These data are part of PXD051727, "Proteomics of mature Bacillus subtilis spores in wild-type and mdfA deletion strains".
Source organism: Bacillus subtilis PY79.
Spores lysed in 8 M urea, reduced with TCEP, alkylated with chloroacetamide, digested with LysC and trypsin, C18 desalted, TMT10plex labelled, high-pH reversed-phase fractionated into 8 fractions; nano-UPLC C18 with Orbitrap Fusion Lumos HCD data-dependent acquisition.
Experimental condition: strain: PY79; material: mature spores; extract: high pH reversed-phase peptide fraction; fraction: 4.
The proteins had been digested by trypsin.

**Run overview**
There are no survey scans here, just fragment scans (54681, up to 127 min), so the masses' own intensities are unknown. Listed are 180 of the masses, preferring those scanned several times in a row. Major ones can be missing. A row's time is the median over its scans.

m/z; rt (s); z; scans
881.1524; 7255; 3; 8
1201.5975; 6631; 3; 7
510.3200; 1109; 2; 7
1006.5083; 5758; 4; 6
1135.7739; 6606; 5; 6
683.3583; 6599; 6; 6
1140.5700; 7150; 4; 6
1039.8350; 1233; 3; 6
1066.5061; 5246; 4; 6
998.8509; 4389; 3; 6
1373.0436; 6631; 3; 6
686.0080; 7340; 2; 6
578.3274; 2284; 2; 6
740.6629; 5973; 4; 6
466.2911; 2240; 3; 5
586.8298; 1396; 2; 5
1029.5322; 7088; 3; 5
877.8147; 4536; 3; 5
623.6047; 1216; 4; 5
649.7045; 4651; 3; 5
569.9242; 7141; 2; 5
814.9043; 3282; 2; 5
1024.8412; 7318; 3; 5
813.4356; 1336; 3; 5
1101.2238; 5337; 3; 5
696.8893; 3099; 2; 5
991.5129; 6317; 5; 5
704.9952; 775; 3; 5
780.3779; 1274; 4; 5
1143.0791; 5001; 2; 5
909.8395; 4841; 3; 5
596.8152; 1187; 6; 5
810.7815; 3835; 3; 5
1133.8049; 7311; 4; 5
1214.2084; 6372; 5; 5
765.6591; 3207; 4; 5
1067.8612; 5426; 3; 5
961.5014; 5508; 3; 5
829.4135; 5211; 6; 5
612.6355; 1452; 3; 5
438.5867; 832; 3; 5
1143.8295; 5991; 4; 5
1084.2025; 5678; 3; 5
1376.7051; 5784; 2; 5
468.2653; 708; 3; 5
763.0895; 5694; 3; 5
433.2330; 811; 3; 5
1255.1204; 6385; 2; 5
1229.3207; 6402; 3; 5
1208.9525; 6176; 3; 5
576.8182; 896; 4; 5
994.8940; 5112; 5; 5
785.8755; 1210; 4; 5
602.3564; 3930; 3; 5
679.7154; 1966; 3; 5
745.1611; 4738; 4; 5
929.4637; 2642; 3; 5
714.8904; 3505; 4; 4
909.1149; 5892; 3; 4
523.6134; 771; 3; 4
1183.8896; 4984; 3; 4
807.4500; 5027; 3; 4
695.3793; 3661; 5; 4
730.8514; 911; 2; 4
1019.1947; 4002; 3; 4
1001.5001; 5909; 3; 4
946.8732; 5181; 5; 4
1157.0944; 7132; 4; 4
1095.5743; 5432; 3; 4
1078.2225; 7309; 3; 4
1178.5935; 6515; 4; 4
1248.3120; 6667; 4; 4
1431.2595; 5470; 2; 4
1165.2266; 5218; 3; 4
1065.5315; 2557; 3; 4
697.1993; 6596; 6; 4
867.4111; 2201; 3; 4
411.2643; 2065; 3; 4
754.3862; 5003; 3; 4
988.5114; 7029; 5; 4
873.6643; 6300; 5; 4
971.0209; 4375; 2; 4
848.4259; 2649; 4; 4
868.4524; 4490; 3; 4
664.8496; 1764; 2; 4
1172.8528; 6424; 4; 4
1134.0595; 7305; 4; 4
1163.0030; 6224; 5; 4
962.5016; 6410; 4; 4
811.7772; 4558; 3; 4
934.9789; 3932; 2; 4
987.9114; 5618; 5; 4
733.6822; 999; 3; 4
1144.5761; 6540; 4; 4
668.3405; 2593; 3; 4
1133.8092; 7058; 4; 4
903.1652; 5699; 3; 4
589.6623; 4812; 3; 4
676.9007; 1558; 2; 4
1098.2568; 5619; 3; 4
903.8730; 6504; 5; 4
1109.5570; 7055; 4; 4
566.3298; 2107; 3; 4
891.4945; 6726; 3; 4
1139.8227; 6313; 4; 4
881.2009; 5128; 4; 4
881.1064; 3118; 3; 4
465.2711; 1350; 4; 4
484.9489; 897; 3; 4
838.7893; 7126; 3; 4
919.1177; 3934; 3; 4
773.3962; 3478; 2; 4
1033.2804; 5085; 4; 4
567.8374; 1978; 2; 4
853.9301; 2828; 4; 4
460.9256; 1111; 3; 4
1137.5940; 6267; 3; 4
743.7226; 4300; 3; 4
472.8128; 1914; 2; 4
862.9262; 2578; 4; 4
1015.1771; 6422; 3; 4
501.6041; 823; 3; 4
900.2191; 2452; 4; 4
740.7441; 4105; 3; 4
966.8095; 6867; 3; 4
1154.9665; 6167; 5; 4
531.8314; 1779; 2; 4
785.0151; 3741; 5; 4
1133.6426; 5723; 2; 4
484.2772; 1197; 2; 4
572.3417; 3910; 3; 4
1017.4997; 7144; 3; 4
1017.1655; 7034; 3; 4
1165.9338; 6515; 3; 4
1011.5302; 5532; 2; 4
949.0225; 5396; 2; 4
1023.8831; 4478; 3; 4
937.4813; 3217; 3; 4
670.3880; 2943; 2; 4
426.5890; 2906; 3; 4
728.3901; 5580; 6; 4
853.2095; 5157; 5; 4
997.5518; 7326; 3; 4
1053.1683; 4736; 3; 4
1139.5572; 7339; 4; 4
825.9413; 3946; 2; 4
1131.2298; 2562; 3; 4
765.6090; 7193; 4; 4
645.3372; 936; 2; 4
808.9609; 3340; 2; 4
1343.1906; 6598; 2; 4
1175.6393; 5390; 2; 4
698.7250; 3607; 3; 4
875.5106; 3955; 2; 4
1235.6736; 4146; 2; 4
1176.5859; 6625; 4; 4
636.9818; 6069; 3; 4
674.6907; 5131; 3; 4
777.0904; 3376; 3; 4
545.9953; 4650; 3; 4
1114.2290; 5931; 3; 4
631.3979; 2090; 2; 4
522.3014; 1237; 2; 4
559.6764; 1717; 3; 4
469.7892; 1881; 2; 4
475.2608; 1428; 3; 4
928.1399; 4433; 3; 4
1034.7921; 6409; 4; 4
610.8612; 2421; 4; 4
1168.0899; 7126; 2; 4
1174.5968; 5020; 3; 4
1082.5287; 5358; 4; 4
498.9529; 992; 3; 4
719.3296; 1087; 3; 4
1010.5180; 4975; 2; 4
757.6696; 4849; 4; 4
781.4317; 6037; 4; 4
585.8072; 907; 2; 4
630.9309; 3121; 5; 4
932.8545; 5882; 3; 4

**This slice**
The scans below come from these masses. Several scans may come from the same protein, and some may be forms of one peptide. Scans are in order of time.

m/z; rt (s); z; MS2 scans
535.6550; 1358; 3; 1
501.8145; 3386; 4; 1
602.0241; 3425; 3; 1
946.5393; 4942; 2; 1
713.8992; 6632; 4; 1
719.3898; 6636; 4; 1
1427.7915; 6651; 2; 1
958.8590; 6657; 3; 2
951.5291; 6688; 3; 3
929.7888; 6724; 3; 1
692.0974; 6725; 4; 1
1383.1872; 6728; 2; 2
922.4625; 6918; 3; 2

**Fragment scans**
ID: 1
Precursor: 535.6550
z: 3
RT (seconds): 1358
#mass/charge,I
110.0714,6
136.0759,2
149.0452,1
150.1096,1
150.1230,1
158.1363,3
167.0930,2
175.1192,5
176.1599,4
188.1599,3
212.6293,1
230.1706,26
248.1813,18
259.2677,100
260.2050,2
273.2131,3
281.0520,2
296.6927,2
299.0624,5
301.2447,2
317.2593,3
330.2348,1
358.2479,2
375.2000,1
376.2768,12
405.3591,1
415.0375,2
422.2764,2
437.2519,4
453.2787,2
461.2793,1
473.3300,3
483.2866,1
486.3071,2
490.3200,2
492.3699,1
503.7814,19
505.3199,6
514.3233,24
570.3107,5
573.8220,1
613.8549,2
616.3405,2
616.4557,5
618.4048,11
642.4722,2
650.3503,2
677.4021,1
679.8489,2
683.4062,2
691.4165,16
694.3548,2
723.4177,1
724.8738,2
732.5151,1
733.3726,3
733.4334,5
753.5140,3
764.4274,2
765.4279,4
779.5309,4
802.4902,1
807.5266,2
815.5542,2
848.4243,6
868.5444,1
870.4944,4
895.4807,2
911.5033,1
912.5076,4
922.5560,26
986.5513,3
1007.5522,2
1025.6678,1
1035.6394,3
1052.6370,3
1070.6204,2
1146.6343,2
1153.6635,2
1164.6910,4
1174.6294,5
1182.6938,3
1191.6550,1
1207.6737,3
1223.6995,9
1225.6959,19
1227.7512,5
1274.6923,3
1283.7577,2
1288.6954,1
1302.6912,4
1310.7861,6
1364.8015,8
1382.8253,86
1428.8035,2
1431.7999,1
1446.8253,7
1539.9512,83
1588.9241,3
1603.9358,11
First choice: [TMT6plex]-M[Oxidation]K[TMT6plex]HDIEK[TMT6plex] at M+1
Reliability: 0.90
Source protein: Hypoxanthine-guanine phosphoribosyltransferase (hprT, P37472)
Peaks accounted for: 110.0714 (H immonium) | 230.1706 (intact tag) | 376.2768 (y1) | 505.3199 (y2) | 618.4048 (y3) | 733.4334 (y4) | 807.5266 (b3-CH4SO) | 870.4944 (y5) | 922.5560 (b4-CH4SO) | 986.5513 (b4) | 1035.6394 (b5-CH4SO) | 1227.7512 (y6)

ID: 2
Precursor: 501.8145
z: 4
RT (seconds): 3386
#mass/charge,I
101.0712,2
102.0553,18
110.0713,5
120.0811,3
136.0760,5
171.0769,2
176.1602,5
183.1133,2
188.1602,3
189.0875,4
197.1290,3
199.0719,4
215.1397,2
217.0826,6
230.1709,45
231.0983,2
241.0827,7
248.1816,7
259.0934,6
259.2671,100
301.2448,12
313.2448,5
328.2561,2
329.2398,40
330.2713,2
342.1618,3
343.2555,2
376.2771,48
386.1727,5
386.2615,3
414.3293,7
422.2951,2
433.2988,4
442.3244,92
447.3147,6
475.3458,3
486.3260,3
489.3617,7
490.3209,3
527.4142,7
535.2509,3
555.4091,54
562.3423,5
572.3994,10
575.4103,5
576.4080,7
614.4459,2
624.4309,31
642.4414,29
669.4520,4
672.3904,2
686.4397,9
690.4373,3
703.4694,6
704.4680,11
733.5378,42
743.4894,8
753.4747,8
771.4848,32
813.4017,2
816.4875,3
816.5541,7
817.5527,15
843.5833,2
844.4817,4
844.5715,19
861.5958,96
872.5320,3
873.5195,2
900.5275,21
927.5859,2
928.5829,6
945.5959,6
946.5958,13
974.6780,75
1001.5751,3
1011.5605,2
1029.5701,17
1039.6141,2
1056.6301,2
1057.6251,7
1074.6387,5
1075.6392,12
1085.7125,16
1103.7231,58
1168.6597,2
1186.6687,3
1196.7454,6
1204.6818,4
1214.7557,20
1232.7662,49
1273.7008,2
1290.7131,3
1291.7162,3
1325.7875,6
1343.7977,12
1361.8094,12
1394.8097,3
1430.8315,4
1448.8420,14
First choice: [TMT6plex]-VLISEEEIQK[TMT6plex]K[TMT6plex] at M+1
Reliability: 0.99
Source protein: Hypoxanthine-guanine phosphoribosyltransferase (hprT, P37472)
Peaks accounted for: 101.0712 (Q immonium) | 102.0553 (E immonium) | 189.0875 (internal SE-CO) | 199.0719 (internal SE-H2O) | 217.0826 (internal SE) | 230.1709 (intact tag) | 231.0983 (internal EE-CO) | 241.0827 (internal EE-H2O) | 259.0934 (internal EE) | 301.2448 (a1) | 329.2398 (b1) | 376.2771 (y1) | 414.3293 (a2) | 442.3244 (b2) | 486.3260 (internal QK[TMT6plex]) | 527.4142 (a3) | 555.4091 (b3) | 614.4459 (a4) | 624.4309 (b4-H2O) | 642.4414 (b4) | 733.5378 (y2) | 743.4894 (a5) | 753.4747 (b5-H2O) | 771.4848 (b5) | 843.5833 (y3-H2O) | 844.5715 (y3-NH3) | 861.5958 (y3) | 872.5320 (a6) | 900.5275 (b6) | 974.6780 (y4) | 1001.5751 (a7) | 1011.5605 (b7-H2O) | 1029.5701 (b7) | 1085.7125 (y5-H2O) | 1103.7231 (y5) | 1214.7557 (y6-H2O) | 1232.7662 (y6) | 1343.7977 (y7-H2O) | 1361.8094 (y7) | 1430.8315 (y8-H2O) | 1448.8420 (y8)

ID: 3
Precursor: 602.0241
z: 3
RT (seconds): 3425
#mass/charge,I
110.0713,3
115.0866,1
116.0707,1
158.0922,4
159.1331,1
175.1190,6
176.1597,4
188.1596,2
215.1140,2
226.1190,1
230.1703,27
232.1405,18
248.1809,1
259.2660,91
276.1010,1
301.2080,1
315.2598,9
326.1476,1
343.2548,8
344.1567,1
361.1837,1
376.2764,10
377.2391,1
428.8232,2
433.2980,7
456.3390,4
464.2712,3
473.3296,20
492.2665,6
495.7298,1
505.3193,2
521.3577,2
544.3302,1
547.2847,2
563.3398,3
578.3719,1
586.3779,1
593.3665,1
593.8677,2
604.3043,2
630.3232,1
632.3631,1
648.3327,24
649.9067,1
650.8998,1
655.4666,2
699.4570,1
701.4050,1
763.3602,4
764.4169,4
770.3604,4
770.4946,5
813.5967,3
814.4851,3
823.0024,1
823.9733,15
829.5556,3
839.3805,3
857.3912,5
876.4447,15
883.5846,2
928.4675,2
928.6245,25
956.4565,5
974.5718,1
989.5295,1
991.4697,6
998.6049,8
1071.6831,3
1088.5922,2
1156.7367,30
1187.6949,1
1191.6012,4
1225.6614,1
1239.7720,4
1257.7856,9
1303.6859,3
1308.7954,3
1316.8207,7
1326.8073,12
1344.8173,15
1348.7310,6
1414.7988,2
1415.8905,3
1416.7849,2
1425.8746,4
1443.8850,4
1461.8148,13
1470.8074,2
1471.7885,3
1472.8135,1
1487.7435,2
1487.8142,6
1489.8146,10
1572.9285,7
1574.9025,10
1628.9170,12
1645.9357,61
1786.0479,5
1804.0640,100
First choice: [TMT6plex]-IIK[TMT6plex]DLDTSVEGR
Reliability: 0.99
Source protein: Hypoxanthine-guanine phosphoribosyltransferase (hprT, P37472)
Peaks accounted for: 158.0922 (y1-NH3) | 175.1190 (y1) | 215.1140 (y2-NH3) | 230.1703 (intact tag) | 232.1405 (y2) | 315.2598 (a1) | 343.2548 (b1) | 344.1567 (y3-NH3) | 361.1837 (y3) | 456.3390 (b2) | 521.3577 (b5(2+)) | 547.2847 (y5) | 586.3779 (internal IK[TMT6plex]D) | 630.3232 (y6-H2O) | 648.3327 (y6) | 699.4570 (internal IK[TMT6plex]DL) | 701.4050 (internal K[TMT6plex]DLD) | 763.3602 (y7) | 813.5967 (b3) | 876.4447 (y8) | 928.6245 (b4) | 991.4697 (y9) | 1156.7367 (b6) | 1239.7720 (b7-H2O) | 1257.7856 (b7) | 1316.8207 (a8) | 1326.8073 (b8-H2O) | 1344.8173 (b8) | 1348.7310 (y10) | 1415.8905 (a9) | 1425.8746 (b9-H2O) | 1443.8850 (b9) | 1461.8148 (y11) | 1572.9285 (b10) | 1804.0640 (prec)

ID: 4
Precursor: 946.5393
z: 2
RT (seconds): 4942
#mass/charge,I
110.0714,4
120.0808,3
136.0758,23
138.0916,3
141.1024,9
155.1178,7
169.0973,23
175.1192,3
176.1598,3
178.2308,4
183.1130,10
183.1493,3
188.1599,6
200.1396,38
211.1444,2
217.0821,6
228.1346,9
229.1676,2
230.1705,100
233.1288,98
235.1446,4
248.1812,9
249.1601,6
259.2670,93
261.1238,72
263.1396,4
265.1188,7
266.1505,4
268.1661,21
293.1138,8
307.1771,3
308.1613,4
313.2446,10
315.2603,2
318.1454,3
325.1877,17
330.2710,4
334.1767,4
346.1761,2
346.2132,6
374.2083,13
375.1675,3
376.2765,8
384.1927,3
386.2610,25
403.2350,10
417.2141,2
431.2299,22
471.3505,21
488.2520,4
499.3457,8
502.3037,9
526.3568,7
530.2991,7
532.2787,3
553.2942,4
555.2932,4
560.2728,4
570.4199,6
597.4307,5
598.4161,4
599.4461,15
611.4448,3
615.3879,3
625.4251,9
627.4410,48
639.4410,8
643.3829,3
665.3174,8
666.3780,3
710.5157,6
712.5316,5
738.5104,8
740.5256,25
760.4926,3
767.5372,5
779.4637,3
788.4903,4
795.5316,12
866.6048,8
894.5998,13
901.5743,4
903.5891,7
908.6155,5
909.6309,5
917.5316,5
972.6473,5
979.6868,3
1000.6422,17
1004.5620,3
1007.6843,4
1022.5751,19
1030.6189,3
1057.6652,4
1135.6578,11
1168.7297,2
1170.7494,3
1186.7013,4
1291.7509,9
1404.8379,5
First choice: NLPYIGVLK[TMT6plex]PAVYES
Reliability: 0.60
Source protein: Hypoxanthine-guanine phosphoribosyltransferase (hprT, P37472), if the peptide is right
Peaks accounted for: 136.0758 (Y immonium) | 200.1396 (a2) | 217.0821 (y2-H2O) | 228.1346 (b2) | 230.1705 (intact tag) | 307.1771 (b3-H2O) | 308.1613 (b3-NH3) | 325.1877 (b3) | 488.2520 (b4) | 665.3174 (y6) | 1004.5620 (y7-H2O) | 1022.5751 (y7) | 1135.6578 (y8) | 1291.7509 (y10) | 1404.8379 (y11)

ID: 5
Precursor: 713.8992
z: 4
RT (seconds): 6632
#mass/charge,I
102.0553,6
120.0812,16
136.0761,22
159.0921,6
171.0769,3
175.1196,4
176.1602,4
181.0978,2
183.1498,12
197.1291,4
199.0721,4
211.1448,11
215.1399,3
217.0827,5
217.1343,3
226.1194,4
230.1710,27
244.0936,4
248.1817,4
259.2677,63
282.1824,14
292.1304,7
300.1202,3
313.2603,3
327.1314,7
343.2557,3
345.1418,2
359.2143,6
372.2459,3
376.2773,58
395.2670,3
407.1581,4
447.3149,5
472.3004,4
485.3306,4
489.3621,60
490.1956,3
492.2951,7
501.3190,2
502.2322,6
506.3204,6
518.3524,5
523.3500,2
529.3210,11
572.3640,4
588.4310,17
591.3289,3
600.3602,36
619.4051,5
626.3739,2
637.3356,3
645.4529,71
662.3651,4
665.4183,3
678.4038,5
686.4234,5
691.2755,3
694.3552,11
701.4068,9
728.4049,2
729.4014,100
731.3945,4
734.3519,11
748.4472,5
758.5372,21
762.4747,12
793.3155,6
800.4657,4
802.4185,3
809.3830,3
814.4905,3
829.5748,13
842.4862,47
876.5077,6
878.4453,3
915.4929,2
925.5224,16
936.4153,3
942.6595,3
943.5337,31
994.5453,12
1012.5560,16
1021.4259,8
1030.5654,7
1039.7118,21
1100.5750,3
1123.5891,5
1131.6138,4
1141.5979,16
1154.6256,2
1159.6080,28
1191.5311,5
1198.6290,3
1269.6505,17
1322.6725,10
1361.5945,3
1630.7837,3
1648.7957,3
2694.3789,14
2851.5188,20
First choice: [TMT6plex]-ELGAELTSEYQDTFPLAIGVLK[TMT6plex]
Reliability: 0.99
Source protein: Hypoxanthine-guanine phosphoribosyltransferase (hprT, P37472)
Peaks accounted for: 102.0553 (E immonium) | 120.0812 (F immonium) | 136.0761 (Y immonium) | 183.1498 (internal PL-CO) | 197.1291 (internal LT-H2O) | 199.0721 (internal SE-H2O) | 211.1448 (internal PL) | 215.1399 (internal LT) | 217.0827 (internal SE) | 230.1710 (intact tag) | 244.0936 (internal QD) | 282.1824 (internal PLA) | 292.1304 (internal YQ) | 327.1314 (internal QDT-H2O) | 345.1418 (internal QDT) | 359.2143 (b1) | 376.2773 (y1) | 395.2670 (internal PLAI) | 407.1581 (internal YQD) | 472.3004 (b2) | 489.3621 (y2) | 529.3210 (b3) | 572.3640 (a4) | 588.4310 (y3) | 600.3602 (b4) | 645.4529 (y4) | 701.4068 (a5) | 729.4014 (b5) | 758.5372 (y5) | 814.4905 (a6) | 829.5748 (y6) | 842.4862 (b6) | 925.5224 (b7-H2O) | 942.6595 (y7) | 943.5337 (b7) | 1012.5560 (b8-H2O) | 1030.5654 (b8) | 1039.7118 (y8) | 1131.6138 (a9) | 1141.5979 (b9-H2O) | 1159.6080 (b9) | 1322.6725 (b10) | 1648.7957 (b13-H2O)

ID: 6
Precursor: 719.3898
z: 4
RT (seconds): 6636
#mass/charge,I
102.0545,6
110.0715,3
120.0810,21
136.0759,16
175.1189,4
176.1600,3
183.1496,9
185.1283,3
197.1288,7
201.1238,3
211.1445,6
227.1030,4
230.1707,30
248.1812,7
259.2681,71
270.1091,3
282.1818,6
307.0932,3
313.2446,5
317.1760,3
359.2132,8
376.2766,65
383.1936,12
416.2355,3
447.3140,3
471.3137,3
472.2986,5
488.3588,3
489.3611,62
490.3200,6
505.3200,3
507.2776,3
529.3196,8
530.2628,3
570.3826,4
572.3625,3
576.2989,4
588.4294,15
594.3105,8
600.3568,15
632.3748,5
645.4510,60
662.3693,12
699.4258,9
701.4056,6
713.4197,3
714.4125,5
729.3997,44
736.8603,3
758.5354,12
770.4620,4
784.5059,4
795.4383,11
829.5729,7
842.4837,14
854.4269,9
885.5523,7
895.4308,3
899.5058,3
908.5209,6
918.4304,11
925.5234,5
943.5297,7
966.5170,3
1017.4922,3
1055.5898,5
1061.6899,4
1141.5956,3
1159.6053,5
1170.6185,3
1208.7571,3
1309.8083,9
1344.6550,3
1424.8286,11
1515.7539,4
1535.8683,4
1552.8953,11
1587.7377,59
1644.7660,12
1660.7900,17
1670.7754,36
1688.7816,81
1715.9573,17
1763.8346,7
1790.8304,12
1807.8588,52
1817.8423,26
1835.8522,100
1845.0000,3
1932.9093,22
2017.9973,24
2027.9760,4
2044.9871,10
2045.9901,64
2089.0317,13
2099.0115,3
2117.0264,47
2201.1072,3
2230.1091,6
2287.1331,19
Relative to scan 5, the neutral mass is about 21.96 Da heavier. Shared peaks include scan 5's b7, b9, y1, y2, y3, y4, y5 and y6.
First choice: [TMT6plex]-ELGAELTSEYQDTFPLAIGVLK[TMT6plex] with a sodium ion in place of a proton (+21.982 Da) (unlocalised)
Reliability: 0.90
Source protein: Hypoxanthine-guanine phosphoribosyltransferase (hprT, P37472)
Peaks accounted for: 102.0545 (E immonium) | 120.0810 (F immonium) | 136.0759 (Y immonium) | 183.1496 (internal PL-CO) | 185.1283 (internal LA) | 211.1445 (internal PL) | 230.1707 (intact tag) | 282.1818 (internal PLA) | 359.2132 (b1) | 376.2766 (y1) | 472.2986 (b2) | 489.3611 (y2) | 529.3196 (b3) | 572.3625 (a4) | 588.4294 (y3) | 600.3568 (b4) | 645.4510 (y4) | 701.4056 (a5) | 729.3997 (b5) | 758.5354 (y5) | 829.5729 (y6) | 842.4837 (b6) | 925.5234 (b7-H2O) | 943.5297 (b7) | 966.5170 (y15(2+)) | 1141.5956 (b9-H2O) | 1159.6053 (b9) | 1424.8286 (y11) | 1535.8683 (y12-NH3) | 1552.8953 (y12) | 1587.7377 (b12) | 1660.7900 (a13) | 1670.7754 (b13-H2O) | 1688.7816 (b13) | 1715.9573 (y13) | 1807.8588 (a14) | 1817.8423 (b14-H2O) | 1835.8522 (b14) | 1845.0000 (y14) | 1932.9093 (b15) | 2017.9973 (a16) | 2027.9760 (b16-H2O) | 2045.9901 (b16) | 2089.0317 (a17) | 2099.0115 (b17-H2O) | 2117.0264 (b17) | 2230.1091 (b18) | 2287.1331 (b19)

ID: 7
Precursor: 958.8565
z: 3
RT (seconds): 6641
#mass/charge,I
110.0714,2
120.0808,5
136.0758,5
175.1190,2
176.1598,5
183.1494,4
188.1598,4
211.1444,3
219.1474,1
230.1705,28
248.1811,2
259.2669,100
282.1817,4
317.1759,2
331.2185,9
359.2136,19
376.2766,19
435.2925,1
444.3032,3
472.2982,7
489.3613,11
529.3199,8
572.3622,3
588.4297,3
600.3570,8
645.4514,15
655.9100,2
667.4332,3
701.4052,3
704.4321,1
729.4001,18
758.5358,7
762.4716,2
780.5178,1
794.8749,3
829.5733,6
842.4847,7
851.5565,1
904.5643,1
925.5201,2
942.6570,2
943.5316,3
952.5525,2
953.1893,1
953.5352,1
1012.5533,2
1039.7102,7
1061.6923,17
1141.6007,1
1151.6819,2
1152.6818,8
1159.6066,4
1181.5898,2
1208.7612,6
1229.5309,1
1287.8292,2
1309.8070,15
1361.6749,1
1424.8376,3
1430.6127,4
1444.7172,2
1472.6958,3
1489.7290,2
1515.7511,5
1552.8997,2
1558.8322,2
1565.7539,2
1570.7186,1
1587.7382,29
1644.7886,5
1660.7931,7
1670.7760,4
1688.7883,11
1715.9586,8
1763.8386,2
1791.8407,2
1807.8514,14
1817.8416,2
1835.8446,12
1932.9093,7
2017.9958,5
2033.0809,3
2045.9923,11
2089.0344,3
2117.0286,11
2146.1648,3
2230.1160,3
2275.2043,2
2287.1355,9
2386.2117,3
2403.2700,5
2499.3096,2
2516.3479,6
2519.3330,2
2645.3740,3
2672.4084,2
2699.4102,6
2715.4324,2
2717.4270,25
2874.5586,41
The same neutral mass as scan 6, in a different charge state and at about the same time. The peaks in common include that scan's y2, y3, y4, y5, y6, y11, y12 and y13.
First choice: [TMT6plex]-ELGAELTSEYQDTFPLAIGVLK[TMT6plex] with a sodium ion in place of a proton (+21.982 Da) (unlocalised)
Reliability: 0.90
Source protein: Hypoxanthine-guanine phosphoribosyltransferase (hprT, P37472)
Peaks accounted for: 120.0808 (F immonium) | 136.0758 (Y immonium) | 183.1494 (internal PL-CO) | 211.1444 (internal PL) | 230.1705 (intact tag) | 282.1817 (internal PLA) | 331.2185 (a1) | 359.2136 (b1) | 376.2766 (y1) | 444.3032 (a2) | 472.2982 (b2) | 489.3613 (y2) | 529.3199 (b3) | 572.3622 (a4) | 588.4297 (y3) | 600.3570 (b4) | 645.4514 (y4) | 701.4052 (a5) | 729.4001 (b5) | 758.5358 (y5) | 829.5733 (y6) | 842.4847 (b6) | 925.5201 (b7-H2O) | 942.6570 (y7) | 943.5316 (b7) | 953.1893 (prec-NH3(3+)) | 1012.5533 (b8-H2O) | 1039.7102 (y8) | 1141.6007 (b9-H2O) | 1159.6066 (b9) | 1287.8292 (y10) | 1424.8376 (y11) | 1552.8997 (y12) | 1570.7186 (b12-NH3) | 1587.7382 (b12) | 1660.7931 (a13) | 1670.7760 (b13-H2O) | 1688.7883 (b13) | 1715.9586 (y13) | 1807.8514 (a14) | 1817.8416 (b14-H2O) | 1835.8446 (b14) | 1932.9093 (b15) | 2017.9958 (a16) | 2033.0809 (y16) | 2045.9923 (b16) | 2089.0344 (a17) | 2117.0286 (b17) | 2146.1648 (y17) | 2230.1160 (b18) | 2275.2043 (y18) | 2287.1355 (b19) | 2386.2117 (b20) | 2403.2700 (y20) | 2499.3096 (b21) | 2516.3479 (y21) | 2874.5586 (prec)

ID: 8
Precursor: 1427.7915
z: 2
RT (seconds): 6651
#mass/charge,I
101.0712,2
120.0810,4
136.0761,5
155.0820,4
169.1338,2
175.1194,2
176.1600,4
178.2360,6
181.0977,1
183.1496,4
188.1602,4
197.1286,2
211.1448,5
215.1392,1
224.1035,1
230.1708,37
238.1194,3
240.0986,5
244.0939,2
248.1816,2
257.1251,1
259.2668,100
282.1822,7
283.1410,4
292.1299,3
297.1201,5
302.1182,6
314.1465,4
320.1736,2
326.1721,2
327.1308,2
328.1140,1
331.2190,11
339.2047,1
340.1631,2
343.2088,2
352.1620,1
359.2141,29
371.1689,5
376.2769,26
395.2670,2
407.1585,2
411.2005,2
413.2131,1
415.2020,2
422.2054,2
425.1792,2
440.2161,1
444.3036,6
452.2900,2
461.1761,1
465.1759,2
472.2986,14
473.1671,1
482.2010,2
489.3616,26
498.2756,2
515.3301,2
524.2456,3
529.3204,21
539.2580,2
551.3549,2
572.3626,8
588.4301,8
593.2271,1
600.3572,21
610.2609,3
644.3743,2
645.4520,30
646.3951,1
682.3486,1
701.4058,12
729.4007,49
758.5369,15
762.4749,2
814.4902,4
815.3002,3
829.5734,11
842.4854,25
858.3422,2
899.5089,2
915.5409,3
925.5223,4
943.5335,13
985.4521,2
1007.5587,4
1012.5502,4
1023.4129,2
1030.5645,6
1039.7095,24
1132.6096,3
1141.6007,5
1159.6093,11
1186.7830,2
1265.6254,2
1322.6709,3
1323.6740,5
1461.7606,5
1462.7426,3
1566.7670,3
First choice: [TMT6plex]-ELGAELTSEYQDTFPLAIGVLK[TMT6plex] at M+2
Reliability: 0.95
Source protein: Hypoxanthine-guanine phosphoribosyltransferase (hprT, P37472)
Peaks accounted for: 101.0712 (Q immonium) | 120.0810 (F immonium) | 136.0761 (Y immonium) | 183.1496 (internal PL-CO) | 197.1286 (internal LT-H2O) | 211.1448 (internal PL) | 215.1392 (internal LT) | 230.1708 (intact tag) | 244.0939 (internal QD) | 282.1822 (internal PLA) | 292.1299 (internal YQ) | 331.2190 (a1) | 359.2141 (b1) | 376.2769 (y1) | 395.2670 (internal PLAI) | 407.1585 (internal YQD) | 444.3036 (a2) | 452.2900 (internal PLAIG) | 472.2986 (b2) | 489.3616 (y2) | 529.3204 (b3) | 551.3549 (internal PLAIGV) | 572.3626 (a4) | 588.4301 (y3) | 600.3572 (b4) | 645.4520 (y4) | 701.4058 (a5) | 729.4007 (b5) | 758.5369 (y5) | 814.4902 (a6) | 829.5734 (y6) | 842.4854 (b6) | 915.5409 (a7) | 925.5223 (b7-H2O) | 943.5335 (b7) | 1012.5502 (b8-H2O) | 1030.5645 (b8) | 1039.7095 (y8) | 1141.6007 (b9-H2O) | 1159.6093 (b9) | 1186.7830 (y9) | 1322.6709 (b10) | 1323.6740 (b10 iso1)

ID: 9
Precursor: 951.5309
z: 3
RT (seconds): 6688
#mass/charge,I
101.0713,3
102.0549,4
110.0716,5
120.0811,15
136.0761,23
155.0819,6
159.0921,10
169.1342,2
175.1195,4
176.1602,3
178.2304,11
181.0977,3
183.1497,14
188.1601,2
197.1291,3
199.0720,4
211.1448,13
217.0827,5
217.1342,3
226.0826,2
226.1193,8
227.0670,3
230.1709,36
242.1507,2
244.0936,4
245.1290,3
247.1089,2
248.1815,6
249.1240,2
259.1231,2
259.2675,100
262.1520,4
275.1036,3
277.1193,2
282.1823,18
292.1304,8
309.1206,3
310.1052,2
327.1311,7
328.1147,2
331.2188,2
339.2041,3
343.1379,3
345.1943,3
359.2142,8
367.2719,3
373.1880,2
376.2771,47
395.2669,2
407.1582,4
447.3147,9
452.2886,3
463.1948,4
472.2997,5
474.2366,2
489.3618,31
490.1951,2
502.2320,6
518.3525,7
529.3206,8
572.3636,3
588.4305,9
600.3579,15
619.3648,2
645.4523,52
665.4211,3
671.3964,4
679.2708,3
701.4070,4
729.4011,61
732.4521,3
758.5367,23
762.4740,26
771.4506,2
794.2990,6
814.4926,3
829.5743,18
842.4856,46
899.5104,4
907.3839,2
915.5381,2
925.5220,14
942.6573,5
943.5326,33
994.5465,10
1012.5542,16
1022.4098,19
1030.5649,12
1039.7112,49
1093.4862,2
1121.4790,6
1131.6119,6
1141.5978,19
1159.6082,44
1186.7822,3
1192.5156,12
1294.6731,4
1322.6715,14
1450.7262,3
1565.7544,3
The same neutral mass as scan 5, in a different charge state. Recurring here: that scan's y1, y2, y3, y4, y5, y6, y7 and y8.
First choice: [TMT6plex]-ELGAELTSEYQDTFPLAIGVLK[TMT6plex]
Reliability: 0.99
Source protein: Hypoxanthine-guanine phosphoribosyltransferase (hprT, P37472)
Peaks accounted for: 101.0713 (Q immonium) | 102.0549 (E immonium) | 120.0811 (F immonium) | 136.0761 (Y immonium) | 183.1497 (internal PL-CO) | 199.0720 (internal SE-H2O) | 211.1448 (internal PL) | 217.0827 (internal SE) | 217.1342 (internal FP-CO) | 230.1709 (intact tag) | 242.1507 (internal LGA) | 244.0936 (internal QD) | 245.1290 (internal FP) | 249.1240 (internal TF) | 282.1823 (internal PLA) | 292.1304 (internal YQ) | 331.2188 (a1) | 359.2142 (b1) | 376.2771 (y1) | 395.2669 (internal PLAI) | 407.1582 (internal YQD) | 452.2886 (internal PLAIG) | 472.2997 (b2) | 489.3618 (y2) | 529.3206 (b3) | 572.3636 (a4) | 588.4305 (y3) | 600.3579 (b4) | 645.4523 (y4) | 701.4070 (a5) | 729.4011 (b5) | 758.5367 (y5) | 814.4926 (a6) | 829.5743 (y6) | 842.4856 (b6) | 915.5381 (a7) | 925.5220 (b7-H2O) | 942.6573 (y7) | 943.5326 (b7) | 1012.5542 (b8-H2O) | 1030.5649 (b8) | 1039.7112 (y8) | 1131.6119 (a9) | 1141.5978 (b9-H2O) | 1159.6082 (b9) | 1186.7822 (y9) | 1294.6731 (a10) | 1322.6715 (b10) | 1450.7262 (b11) | 1565.7544 (b12)

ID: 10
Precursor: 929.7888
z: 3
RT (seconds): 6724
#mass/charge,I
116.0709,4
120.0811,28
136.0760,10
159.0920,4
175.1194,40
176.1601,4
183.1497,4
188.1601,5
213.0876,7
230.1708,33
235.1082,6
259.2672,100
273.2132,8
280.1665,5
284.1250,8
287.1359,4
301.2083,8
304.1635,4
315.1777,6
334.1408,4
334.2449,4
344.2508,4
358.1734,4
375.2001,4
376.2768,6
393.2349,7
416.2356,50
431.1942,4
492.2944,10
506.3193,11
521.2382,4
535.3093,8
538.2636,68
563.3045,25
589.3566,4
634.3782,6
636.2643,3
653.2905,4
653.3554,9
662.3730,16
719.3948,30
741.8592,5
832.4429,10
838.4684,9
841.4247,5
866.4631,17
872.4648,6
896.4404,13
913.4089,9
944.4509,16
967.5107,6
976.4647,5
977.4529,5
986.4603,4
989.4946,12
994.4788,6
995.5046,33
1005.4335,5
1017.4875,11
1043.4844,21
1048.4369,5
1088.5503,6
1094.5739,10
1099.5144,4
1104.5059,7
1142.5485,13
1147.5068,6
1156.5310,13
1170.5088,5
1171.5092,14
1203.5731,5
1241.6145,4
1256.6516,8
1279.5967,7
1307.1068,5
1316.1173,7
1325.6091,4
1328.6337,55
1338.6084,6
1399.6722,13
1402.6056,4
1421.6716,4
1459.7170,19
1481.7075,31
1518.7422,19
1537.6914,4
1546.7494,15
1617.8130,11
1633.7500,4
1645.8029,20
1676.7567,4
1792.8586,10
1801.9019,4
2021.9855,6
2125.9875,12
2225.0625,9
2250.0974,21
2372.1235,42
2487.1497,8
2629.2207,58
First choice: [TMT6plex]-ADFVGFEVPDAFVVGYGLDYAER and a sodium ion in place of a proton (+21.982 Da), position not fixed by the fragments
Reliability: 0.90
Source protein: Hypoxanthine-guanine phosphoribosyltransferase (hprT, P37472)
Peaks accounted for: 120.0811 (F immonium) | 136.0760 (Y immonium) | 175.1194 (y1) | 230.1708 (intact tag) | 235.1082 (internal YA) | 273.2132 (a1) | 287.1359 (y2-NH3) | 301.2083 (b1) | 304.1635 (y2) | 334.1408 (internal GFE) | 358.1734 (y3-NH3) | 375.2001 (y3) | 416.2356 (b2) | 521.2382 (y4-NH3) | 535.3093 (a3) | 538.2636 (y4) | 563.3045 (b3) | 634.3782 (a4) | 636.2643 (y5-NH3) | 653.2905 (y5) | 662.3730 (b4) | 719.3948 (b5) | 838.4684 (a6) | 866.4631 (b6) | 967.5107 (a7) | 986.4603 (y8) | 995.5046 (b7) | 1043.4844 (y9) | 1094.5739 (b8) | 1142.5485 (y10) | 1241.6145 (y11) | 1328.6337 (b10) | 1399.6722 (b11) | 1459.7170 (y13) | 1518.7422 (a12) | 1546.7494 (b12) | 1617.8130 (a13) | 1645.8029 (b13) | 1676.7567 (y15-NH3) | 1792.8586 (y16) | 1801.9019 (b15) | 2021.9855 (b17) | 2125.9875 (y19) | 2225.0625 (y20) | 2250.0974 (b19) | 2372.1235 (y21) | 2487.1497 (y22)

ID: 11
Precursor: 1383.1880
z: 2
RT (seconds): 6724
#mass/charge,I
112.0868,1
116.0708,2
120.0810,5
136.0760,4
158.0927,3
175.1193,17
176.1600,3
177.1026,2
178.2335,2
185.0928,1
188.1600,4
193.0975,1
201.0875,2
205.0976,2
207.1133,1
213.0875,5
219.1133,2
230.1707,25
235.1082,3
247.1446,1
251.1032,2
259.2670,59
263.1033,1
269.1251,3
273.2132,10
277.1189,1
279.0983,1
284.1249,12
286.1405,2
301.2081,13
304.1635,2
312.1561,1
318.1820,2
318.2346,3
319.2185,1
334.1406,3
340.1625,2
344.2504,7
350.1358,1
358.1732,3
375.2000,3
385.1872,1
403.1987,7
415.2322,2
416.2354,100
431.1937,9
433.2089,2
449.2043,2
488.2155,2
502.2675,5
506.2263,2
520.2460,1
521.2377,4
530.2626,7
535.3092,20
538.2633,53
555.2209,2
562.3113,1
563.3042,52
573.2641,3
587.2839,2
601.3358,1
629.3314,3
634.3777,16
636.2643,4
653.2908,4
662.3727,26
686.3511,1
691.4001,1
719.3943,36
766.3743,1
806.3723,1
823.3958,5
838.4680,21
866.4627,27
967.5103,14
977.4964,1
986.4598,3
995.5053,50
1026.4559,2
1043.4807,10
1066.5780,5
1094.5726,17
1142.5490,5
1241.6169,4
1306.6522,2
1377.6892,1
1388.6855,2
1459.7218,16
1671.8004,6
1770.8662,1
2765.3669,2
Relative to scan 10, this peptide measures about 21.98 Da lighter. The peaks in common include that scan's y3, y4, y5, y8, y9, y10, y11 and y13. Moved by the same mass: scan 10's b10 to 1306.6522, b11 to 1377.6892, y16 to 1770.8662.
First choice: [TMT6plex]-ADFVGFEVPDAFVVGYGLDYAER
Reliability: 0.99
Source protein: Hypoxanthine-guanine phosphoribosyltransferase (hprT, P37472)
Peaks accounted for: 112.0868 (R-NH3 immonium) | 120.0810 (F immonium) | 136.0760 (Y immonium) | 158.0927 (y1-NH3) | 175.1193 (y1) | 177.1026 (internal GF-CO) | 185.0928 (internal PD-CO) | 201.0875 (internal AE) | 205.0976 (internal GF) | 207.1133 (internal YA-CO) | 213.0875 (internal PD) | 219.1133 (internal AF) | 230.1707 (intact tag) | 235.1082 (internal YA) | 247.1446 (internal FV) | 251.1032 (internal DY-CO) | 263.1033 (internal DF) | 273.2132 (a1) | 277.1189 (internal FE) | 279.0983 (internal DY) | 284.1249 (internal PDA) | 286.1405 (internal GLD) | 301.2081 (b1) | 304.1635 (y2) | 312.1561 (internal VPD) | 318.1820 (internal AFV) | 334.1406 (internal GFE) | 350.1358 (internal DYA) | 358.1732 (y3-NH3) | 375.2000 (y3) | 416.2354 (b2) | 431.1937 (internal PDAF) | 433.2089 (internal VGFE) | 449.2043 (internal YGLD) | 521.2377 (y4-NH3) | 530.2626 (internal PDAFV) | 535.3092 (a3) | 538.2633 (y4) | 563.3042 (b3) | 629.3314 (internal PDAFVV) | 634.3777 (a4) | 636.2643 (y5-NH3) | 653.2908 (y5) | 662.3727 (b4) | 691.4001 (a5) | 719.3943 (b5) | 766.3743 (y6) | 806.3723 (y7-NH3) | 823.3958 (y7) | 838.4680 (a6) | 866.4627 (b6) | 967.5103 (a7) | 977.4964 (b7-H2O) | 986.4598 (y8) | 995.5053 (b7) | 1026.4559 (y9-NH3) | 1043.4807 (y9) | 1066.5780 (a8) | 1094.5726 (b8) | 1142.5490 (y10) | 1241.6169 (y11) | 1306.6522 (b10) | 1377.6892 (b11) | 1388.6855 (y12) | 1459.7218 (y13) | 1671.8004 (y15) | 1770.8662 (y16) | 2765.3669 (prec)

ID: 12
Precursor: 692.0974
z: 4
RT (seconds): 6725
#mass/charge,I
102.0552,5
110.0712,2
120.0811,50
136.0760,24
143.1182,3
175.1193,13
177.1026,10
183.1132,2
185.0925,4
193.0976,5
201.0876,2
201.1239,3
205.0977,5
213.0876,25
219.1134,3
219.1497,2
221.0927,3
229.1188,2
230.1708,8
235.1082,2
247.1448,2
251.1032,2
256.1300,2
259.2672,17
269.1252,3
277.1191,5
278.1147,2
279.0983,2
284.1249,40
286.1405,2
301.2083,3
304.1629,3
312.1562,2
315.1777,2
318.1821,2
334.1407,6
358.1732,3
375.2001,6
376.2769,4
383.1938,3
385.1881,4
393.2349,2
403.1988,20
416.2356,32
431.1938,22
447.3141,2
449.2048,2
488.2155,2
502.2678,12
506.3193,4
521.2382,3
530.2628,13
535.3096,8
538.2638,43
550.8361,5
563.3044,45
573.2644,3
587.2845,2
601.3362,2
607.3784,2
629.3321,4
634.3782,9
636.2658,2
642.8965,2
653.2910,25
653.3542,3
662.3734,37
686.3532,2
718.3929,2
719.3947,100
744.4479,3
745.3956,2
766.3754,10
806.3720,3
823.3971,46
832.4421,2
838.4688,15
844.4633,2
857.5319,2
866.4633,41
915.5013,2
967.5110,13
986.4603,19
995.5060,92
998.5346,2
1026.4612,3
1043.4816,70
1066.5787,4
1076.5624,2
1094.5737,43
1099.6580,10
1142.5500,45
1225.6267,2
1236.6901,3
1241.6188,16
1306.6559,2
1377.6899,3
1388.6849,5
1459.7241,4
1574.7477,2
Same neutral mass as scan 11, at another charge and at about the same time. The peaks in common include scan 11's y6, y7, y8, y9, y10, y11, y12 and y13.
First choice: [TMT6plex]-ADFVGFEVPDAFVVGYGLDYAER
Reliability: 0.99
Source protein: Hypoxanthine-guanine phosphoribosyltransferase (hprT, P37472)
Peaks accounted for: 102.0552 (E immonium) | 120.0811 (F immonium) | 136.0760 (Y immonium) | 175.1193 (y1) | 177.1026 (internal GF-CO) | 185.0925 (internal PD-CO) | 193.0976 (internal GY-CO) | 201.0876 (internal AE) | 201.1239 (internal EV-CO) | 205.0977 (internal GF) | 213.0876 (internal PD) | 219.1134 (internal AF) | 219.1497 (internal FV-CO) | 221.0927 (internal GY) | 229.1188 (internal EV) | 230.1708 (intact tag) | 235.1082 (internal YA) | 247.1448 (internal FV) | 251.1032 (internal DY-CO) | 277.1191 (internal FE) | 278.1147 (internal GYG) | 279.0983 (internal DY) | 284.1249 (internal PDA) | 286.1405 (internal GLD) | 301.2083 (b1) | 304.1629 (y2) | 312.1562 (internal VPD) | 318.1821 (internal AFV) | 334.1407 (internal GFE) | 358.1732 (y3-NH3) | 375.2001 (y3) | 383.1938 (internal VPDA) | 403.1988 (y7-H2O(2+)) | 416.2356 (b2) | 431.1938 (internal PDAF) | 449.2048 (internal YGLD) | 521.2382 (y4-NH3) | 530.2628 (internal PDAFV) | 535.3096 (a3) | 538.2638 (y4) | 563.3044 (b3) | 629.3321 (internal PDAFVV) | 634.3782 (a4) | 636.2658 (y5-NH3) | 653.2910 (y5) | 662.3734 (b4) | 719.3947 (b5) | 766.3754 (y6) | 806.3720 (y7-NH3) | 823.3971 (y7) | 838.4688 (a6) | 866.4633 (b6) | 967.5110 (a7) | 986.4603 (y8) | 995.5060 (b7) | 1026.4612 (y9-NH3) | 1043.4816 (y9) | 1066.5787 (a8) | 1076.5624 (b8-H2O) | 1094.5737 (b8) | 1142.5500 (y10) | 1241.6188 (y11) | 1306.6559 (b10) | 1377.6899 (b11) | 1388.6849 (y12) | 1459.7241 (y13) | 1574.7477 (y14)

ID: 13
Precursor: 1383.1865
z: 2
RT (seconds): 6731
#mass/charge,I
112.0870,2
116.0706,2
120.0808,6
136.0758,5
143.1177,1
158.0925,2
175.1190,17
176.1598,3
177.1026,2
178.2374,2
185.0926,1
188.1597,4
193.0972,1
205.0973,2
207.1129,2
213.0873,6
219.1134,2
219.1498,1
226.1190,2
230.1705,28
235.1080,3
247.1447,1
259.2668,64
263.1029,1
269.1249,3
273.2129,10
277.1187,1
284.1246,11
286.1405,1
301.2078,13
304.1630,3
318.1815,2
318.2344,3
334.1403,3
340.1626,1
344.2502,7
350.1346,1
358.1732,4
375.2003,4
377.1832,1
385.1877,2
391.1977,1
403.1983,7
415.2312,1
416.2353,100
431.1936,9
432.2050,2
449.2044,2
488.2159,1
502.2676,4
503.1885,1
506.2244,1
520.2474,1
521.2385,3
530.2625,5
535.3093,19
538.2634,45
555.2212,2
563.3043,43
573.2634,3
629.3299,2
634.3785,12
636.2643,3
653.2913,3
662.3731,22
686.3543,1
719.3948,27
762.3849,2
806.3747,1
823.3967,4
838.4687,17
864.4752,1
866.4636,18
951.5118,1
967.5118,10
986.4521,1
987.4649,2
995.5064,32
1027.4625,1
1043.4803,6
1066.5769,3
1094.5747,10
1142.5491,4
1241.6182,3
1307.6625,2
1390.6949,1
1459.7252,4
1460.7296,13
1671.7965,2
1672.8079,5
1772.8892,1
The same neutral mass as scan 12, in a different charge state and at about the same time. Shared peaks include that scan's y4, y5, y7, y8, y9, y10, y11 and y13.
First choice: [TMT6plex]-ADFVGFEVPDAFVVGYGLDYAER
Reliability: 0.99
Source protein: Hypoxanthine-guanine phosphoribosyltransferase (hprT, P37472)
Peaks accounted for: 112.0870 (R-NH3 immonium) | 120.0808 (F immonium) | 136.0758 (Y immonium) | 158.0925 (y1-NH3) | 175.1190 (y1) | 177.1026 (internal GF-CO) | 185.0926 (internal PD-CO) | 205.0973 (internal GF) | 207.1129 (internal YA-CO) | 213.0873 (internal PD) | 219.1134 (internal AF) | 219.1498 (internal FV-CO) | 230.1705 (intact tag) | 235.1080 (internal YA) | 247.1447 (internal FV) | 263.1029 (internal DF) | 273.2129 (a1) | 277.1187 (internal FE) | 284.1246 (internal PDA) | 286.1405 (internal GLD) | 301.2078 (b1) | 304.1630 (y2) | 318.1815 (internal AFV) | 334.1403 (internal GFE) | 350.1346 (internal DYA) | 358.1732 (y3-NH3) | 375.2003 (y3) | 377.1832 (internal VGYG) | 391.1977 (internal GYGL) | 416.2353 (b2) | 431.1936 (internal PDAF) | 449.2044 (internal YGLD) | 520.2474 (y4-H2O) | 521.2385 (y4-NH3) | 530.2625 (internal PDAFV) | 535.3093 (a3) | 538.2634 (y4) | 563.3043 (b3) | 629.3299 (internal PDAFVV) | 634.3785 (a4) | 636.2643 (y5-NH3) | 653.2913 (y5) | 662.3731 (b4) | 719.3948 (b5) | 806.3747 (y7-NH3) | 823.3967 (y7) | 838.4687 (a6) | 866.4636 (b6) | 967.5118 (a7) | 986.4521 (y8) | 995.5064 (b7) | 1043.4803 (y9) | 1066.5769 (a8) | 1094.5747 (b8) | 1142.5491 (y10) | 1241.6182 (y11) | 1459.7252 (y13) | 1671.7965 (y15)

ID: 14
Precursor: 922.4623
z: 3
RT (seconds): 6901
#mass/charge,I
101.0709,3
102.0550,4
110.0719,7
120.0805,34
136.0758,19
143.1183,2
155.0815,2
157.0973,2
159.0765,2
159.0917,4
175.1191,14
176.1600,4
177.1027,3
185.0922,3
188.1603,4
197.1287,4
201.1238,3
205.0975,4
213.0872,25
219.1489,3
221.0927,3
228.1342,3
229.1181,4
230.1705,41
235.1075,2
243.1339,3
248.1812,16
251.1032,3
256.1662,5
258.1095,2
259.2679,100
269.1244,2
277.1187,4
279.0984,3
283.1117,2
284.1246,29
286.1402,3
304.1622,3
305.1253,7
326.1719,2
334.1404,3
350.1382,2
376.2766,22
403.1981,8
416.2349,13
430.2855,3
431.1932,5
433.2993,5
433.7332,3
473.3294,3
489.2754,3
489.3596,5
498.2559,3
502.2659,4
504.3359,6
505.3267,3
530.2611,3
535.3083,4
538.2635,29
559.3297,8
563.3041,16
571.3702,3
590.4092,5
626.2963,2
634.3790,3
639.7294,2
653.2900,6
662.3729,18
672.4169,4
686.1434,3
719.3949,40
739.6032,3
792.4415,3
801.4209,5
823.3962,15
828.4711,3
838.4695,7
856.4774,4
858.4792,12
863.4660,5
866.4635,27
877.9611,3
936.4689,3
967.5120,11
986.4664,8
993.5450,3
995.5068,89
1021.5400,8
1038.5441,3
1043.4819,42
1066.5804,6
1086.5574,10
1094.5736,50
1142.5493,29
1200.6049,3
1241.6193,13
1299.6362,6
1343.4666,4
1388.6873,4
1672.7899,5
Same neutral mass as scan 11, in a different charge state, but 3 min later. Shared peaks include that scan's y4, y5, y7, y8, y9, y10, y11 and y12.
First choice: [TMT6plex]-ADFVGFEVPDAFVVGYGLDYAER
Reliability: 0.99
Source protein: Hypoxanthine-guanine phosphoribosyltransferase (hprT, P37472)
Peaks accounted for: 102.0550 (E immonium) | 120.0805 (F immonium) | 136.0758 (Y immonium) | 157.0973 (internal VG) | 175.1191 (y1) | 177.1027 (internal GF-CO) | 185.0922 (internal PD-CO) | 197.1287 (internal VP) | 201.1238 (internal EV-CO) | 205.0975 (internal GF) | 213.0872 (internal PD) | 221.0927 (internal GY) | 229.1181 (internal EV) | 230.1705 (intact tag) | 235.1075 (internal YA) | 251.1032 (internal DY-CO) | 256.1662 (internal VVG) | 277.1187 (internal FE) | 279.0984 (internal DY) | 284.1246 (internal PDA) | 286.1402 (internal GLD) | 304.1622 (y2) | 326.1719 (internal EVP) | 334.1404 (internal GFE) | 350.1382 (internal DYA) | 403.1981 (y7-H2O(2+)) | 416.2349 (b2) | 431.1932 (internal PDAF) | 530.2611 (internal PDAFV) | 535.3083 (a3) | 538.2635 (y4) | 563.3041 (b3) | 634.3790 (a4) | 653.2900 (y5) | 662.3729 (b4) | 719.3949 (b5) | 823.3962 (y7) | 838.4695 (a6) | 866.4635 (b6) | 967.5120 (a7) | 986.4664 (y8) | 995.5068 (b7) | 1043.4819 (y9) | 1066.5804 (a8) | 1094.5736 (b8) | 1142.5493 (y10) | 1241.6193 (y11) | 1388.6873 (y12)

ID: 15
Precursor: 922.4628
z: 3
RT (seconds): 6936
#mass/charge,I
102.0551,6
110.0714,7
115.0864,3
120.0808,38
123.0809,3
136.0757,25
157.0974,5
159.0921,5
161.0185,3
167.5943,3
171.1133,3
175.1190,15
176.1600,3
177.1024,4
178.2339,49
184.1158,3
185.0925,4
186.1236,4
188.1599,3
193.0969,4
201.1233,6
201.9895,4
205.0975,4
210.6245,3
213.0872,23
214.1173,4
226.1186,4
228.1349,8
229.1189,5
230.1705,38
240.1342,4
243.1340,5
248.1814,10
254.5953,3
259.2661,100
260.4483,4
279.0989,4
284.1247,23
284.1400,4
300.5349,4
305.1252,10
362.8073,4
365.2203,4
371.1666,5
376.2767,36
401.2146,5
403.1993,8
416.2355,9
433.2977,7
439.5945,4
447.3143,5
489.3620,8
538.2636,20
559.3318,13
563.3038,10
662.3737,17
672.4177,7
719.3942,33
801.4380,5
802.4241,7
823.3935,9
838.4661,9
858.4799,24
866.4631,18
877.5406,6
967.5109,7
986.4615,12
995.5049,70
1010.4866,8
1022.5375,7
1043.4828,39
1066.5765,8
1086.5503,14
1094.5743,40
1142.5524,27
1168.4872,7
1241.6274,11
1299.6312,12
The same precursor as scan 14. Shared peaks include scan 14's b8, y1, y4, y7, y8, y9, y10 and y11.
First choice: [TMT6plex]-ADFVGFEVPDAFVVGYGLDYAER
Reliability: 0.99
Source protein: Hypoxanthine-guanine phosphoribosyltransferase (hprT, P37472)
Peaks accounted for: 102.0551 (E immonium) | 120.0808 (F immonium) | 136.0757 (Y immonium) | 157.0974 (internal VG) | 171.1133 (internal GL) | 175.1190 (y1) | 177.1024 (internal GF-CO) | 185.0925 (internal PD-CO) | 201.1233 (internal EV-CO) | 205.0975 (internal GF) | 213.0872 (internal PD) | 229.1189 (internal EV) | 230.1705 (intact tag) | 279.0989 (internal DY) | 284.1247 (internal PDA) | 403.1993 (y7-H2O(2+)) | 416.2355 (b2) | 538.2636 (y4) | 563.3038 (b3) | 662.3737 (b4) | 719.3942 (b5) | 823.3935 (y7) | 838.4661 (a6) | 866.4631 (b6) | 967.5109 (a7) | 986.4615 (y8) | 995.5049 (b7) | 1043.4828 (y9) | 1066.5765 (a8) | 1094.5743 (b8) | 1142.5524 (y10) | 1241.6274 (y11)

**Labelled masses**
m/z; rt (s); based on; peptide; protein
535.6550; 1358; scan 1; [TMT6plex]-M[Oxidation]K[TMT6plex]HDIEK[TMT6plex] at M+1; hprT
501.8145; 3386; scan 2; [TMT6plex]-VLISEEEIQK[TMT6plex]K[TMT6plex] at M+1; hprT
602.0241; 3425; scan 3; [TMT6plex]-IIK[TMT6plex]DLDTSVEGR; hprT
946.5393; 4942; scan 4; NLPYIGVLK[TMT6plex]PAVYES (uncertain); hprT, if the peptide is right
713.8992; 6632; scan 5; [TMT6plex]-ELGAELTSEYQDTFPLAIGVLK[TMT6plex]; hprT
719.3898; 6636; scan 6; [TMT6plex]-ELGAELTSEYQDTFPLAIGVLK[TMT6plex] + a sodium ion in place of a proton (+21.982 Da) (site open); hprT
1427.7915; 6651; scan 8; [TMT6plex]-ELGAELTSEYQDTFPLAIGVLK[TMT6plex] at M+2; hprT
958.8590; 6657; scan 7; [TMT6plex]-ELGAELTSEYQDTFPLAIGVLK[TMT6plex] plus a sodium ion in place of a proton (+21.982 Da), site not determined; hprT
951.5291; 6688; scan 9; [TMT6plex]-ELGAELTSEYQDTFPLAIGVLK[TMT6plex]; hprT
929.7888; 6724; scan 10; [TMT6plex]-ADFVGFEVPDAFVVGYGLDYAER and a sodium ion in place of a proton (+21.982 Da), position not fixed by the fragments; hprT
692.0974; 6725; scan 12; [TMT6plex]-ADFVGFEVPDAFVVGYGLDYAER; hprT
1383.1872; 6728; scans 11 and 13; [TMT6plex]-ADFVGFEVPDAFVVGYGLDYAER; hprT
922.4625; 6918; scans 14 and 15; [TMT6plex]-ADFVGFEVPDAFVVGYGLDYAER; hprT

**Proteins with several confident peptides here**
- Scans 1, 2, 3, 5, 6, 7, 8, 9, 10, 11, 12, 13, 14 and 15: 5 peptides of Hypoxanthine-guanine phosphoribosyltransferase (hprT, P37472). These scans cover residues 2-19, 22-43, 82-93 and 141-163 of its 180 residues. Scan 4 may belong here too.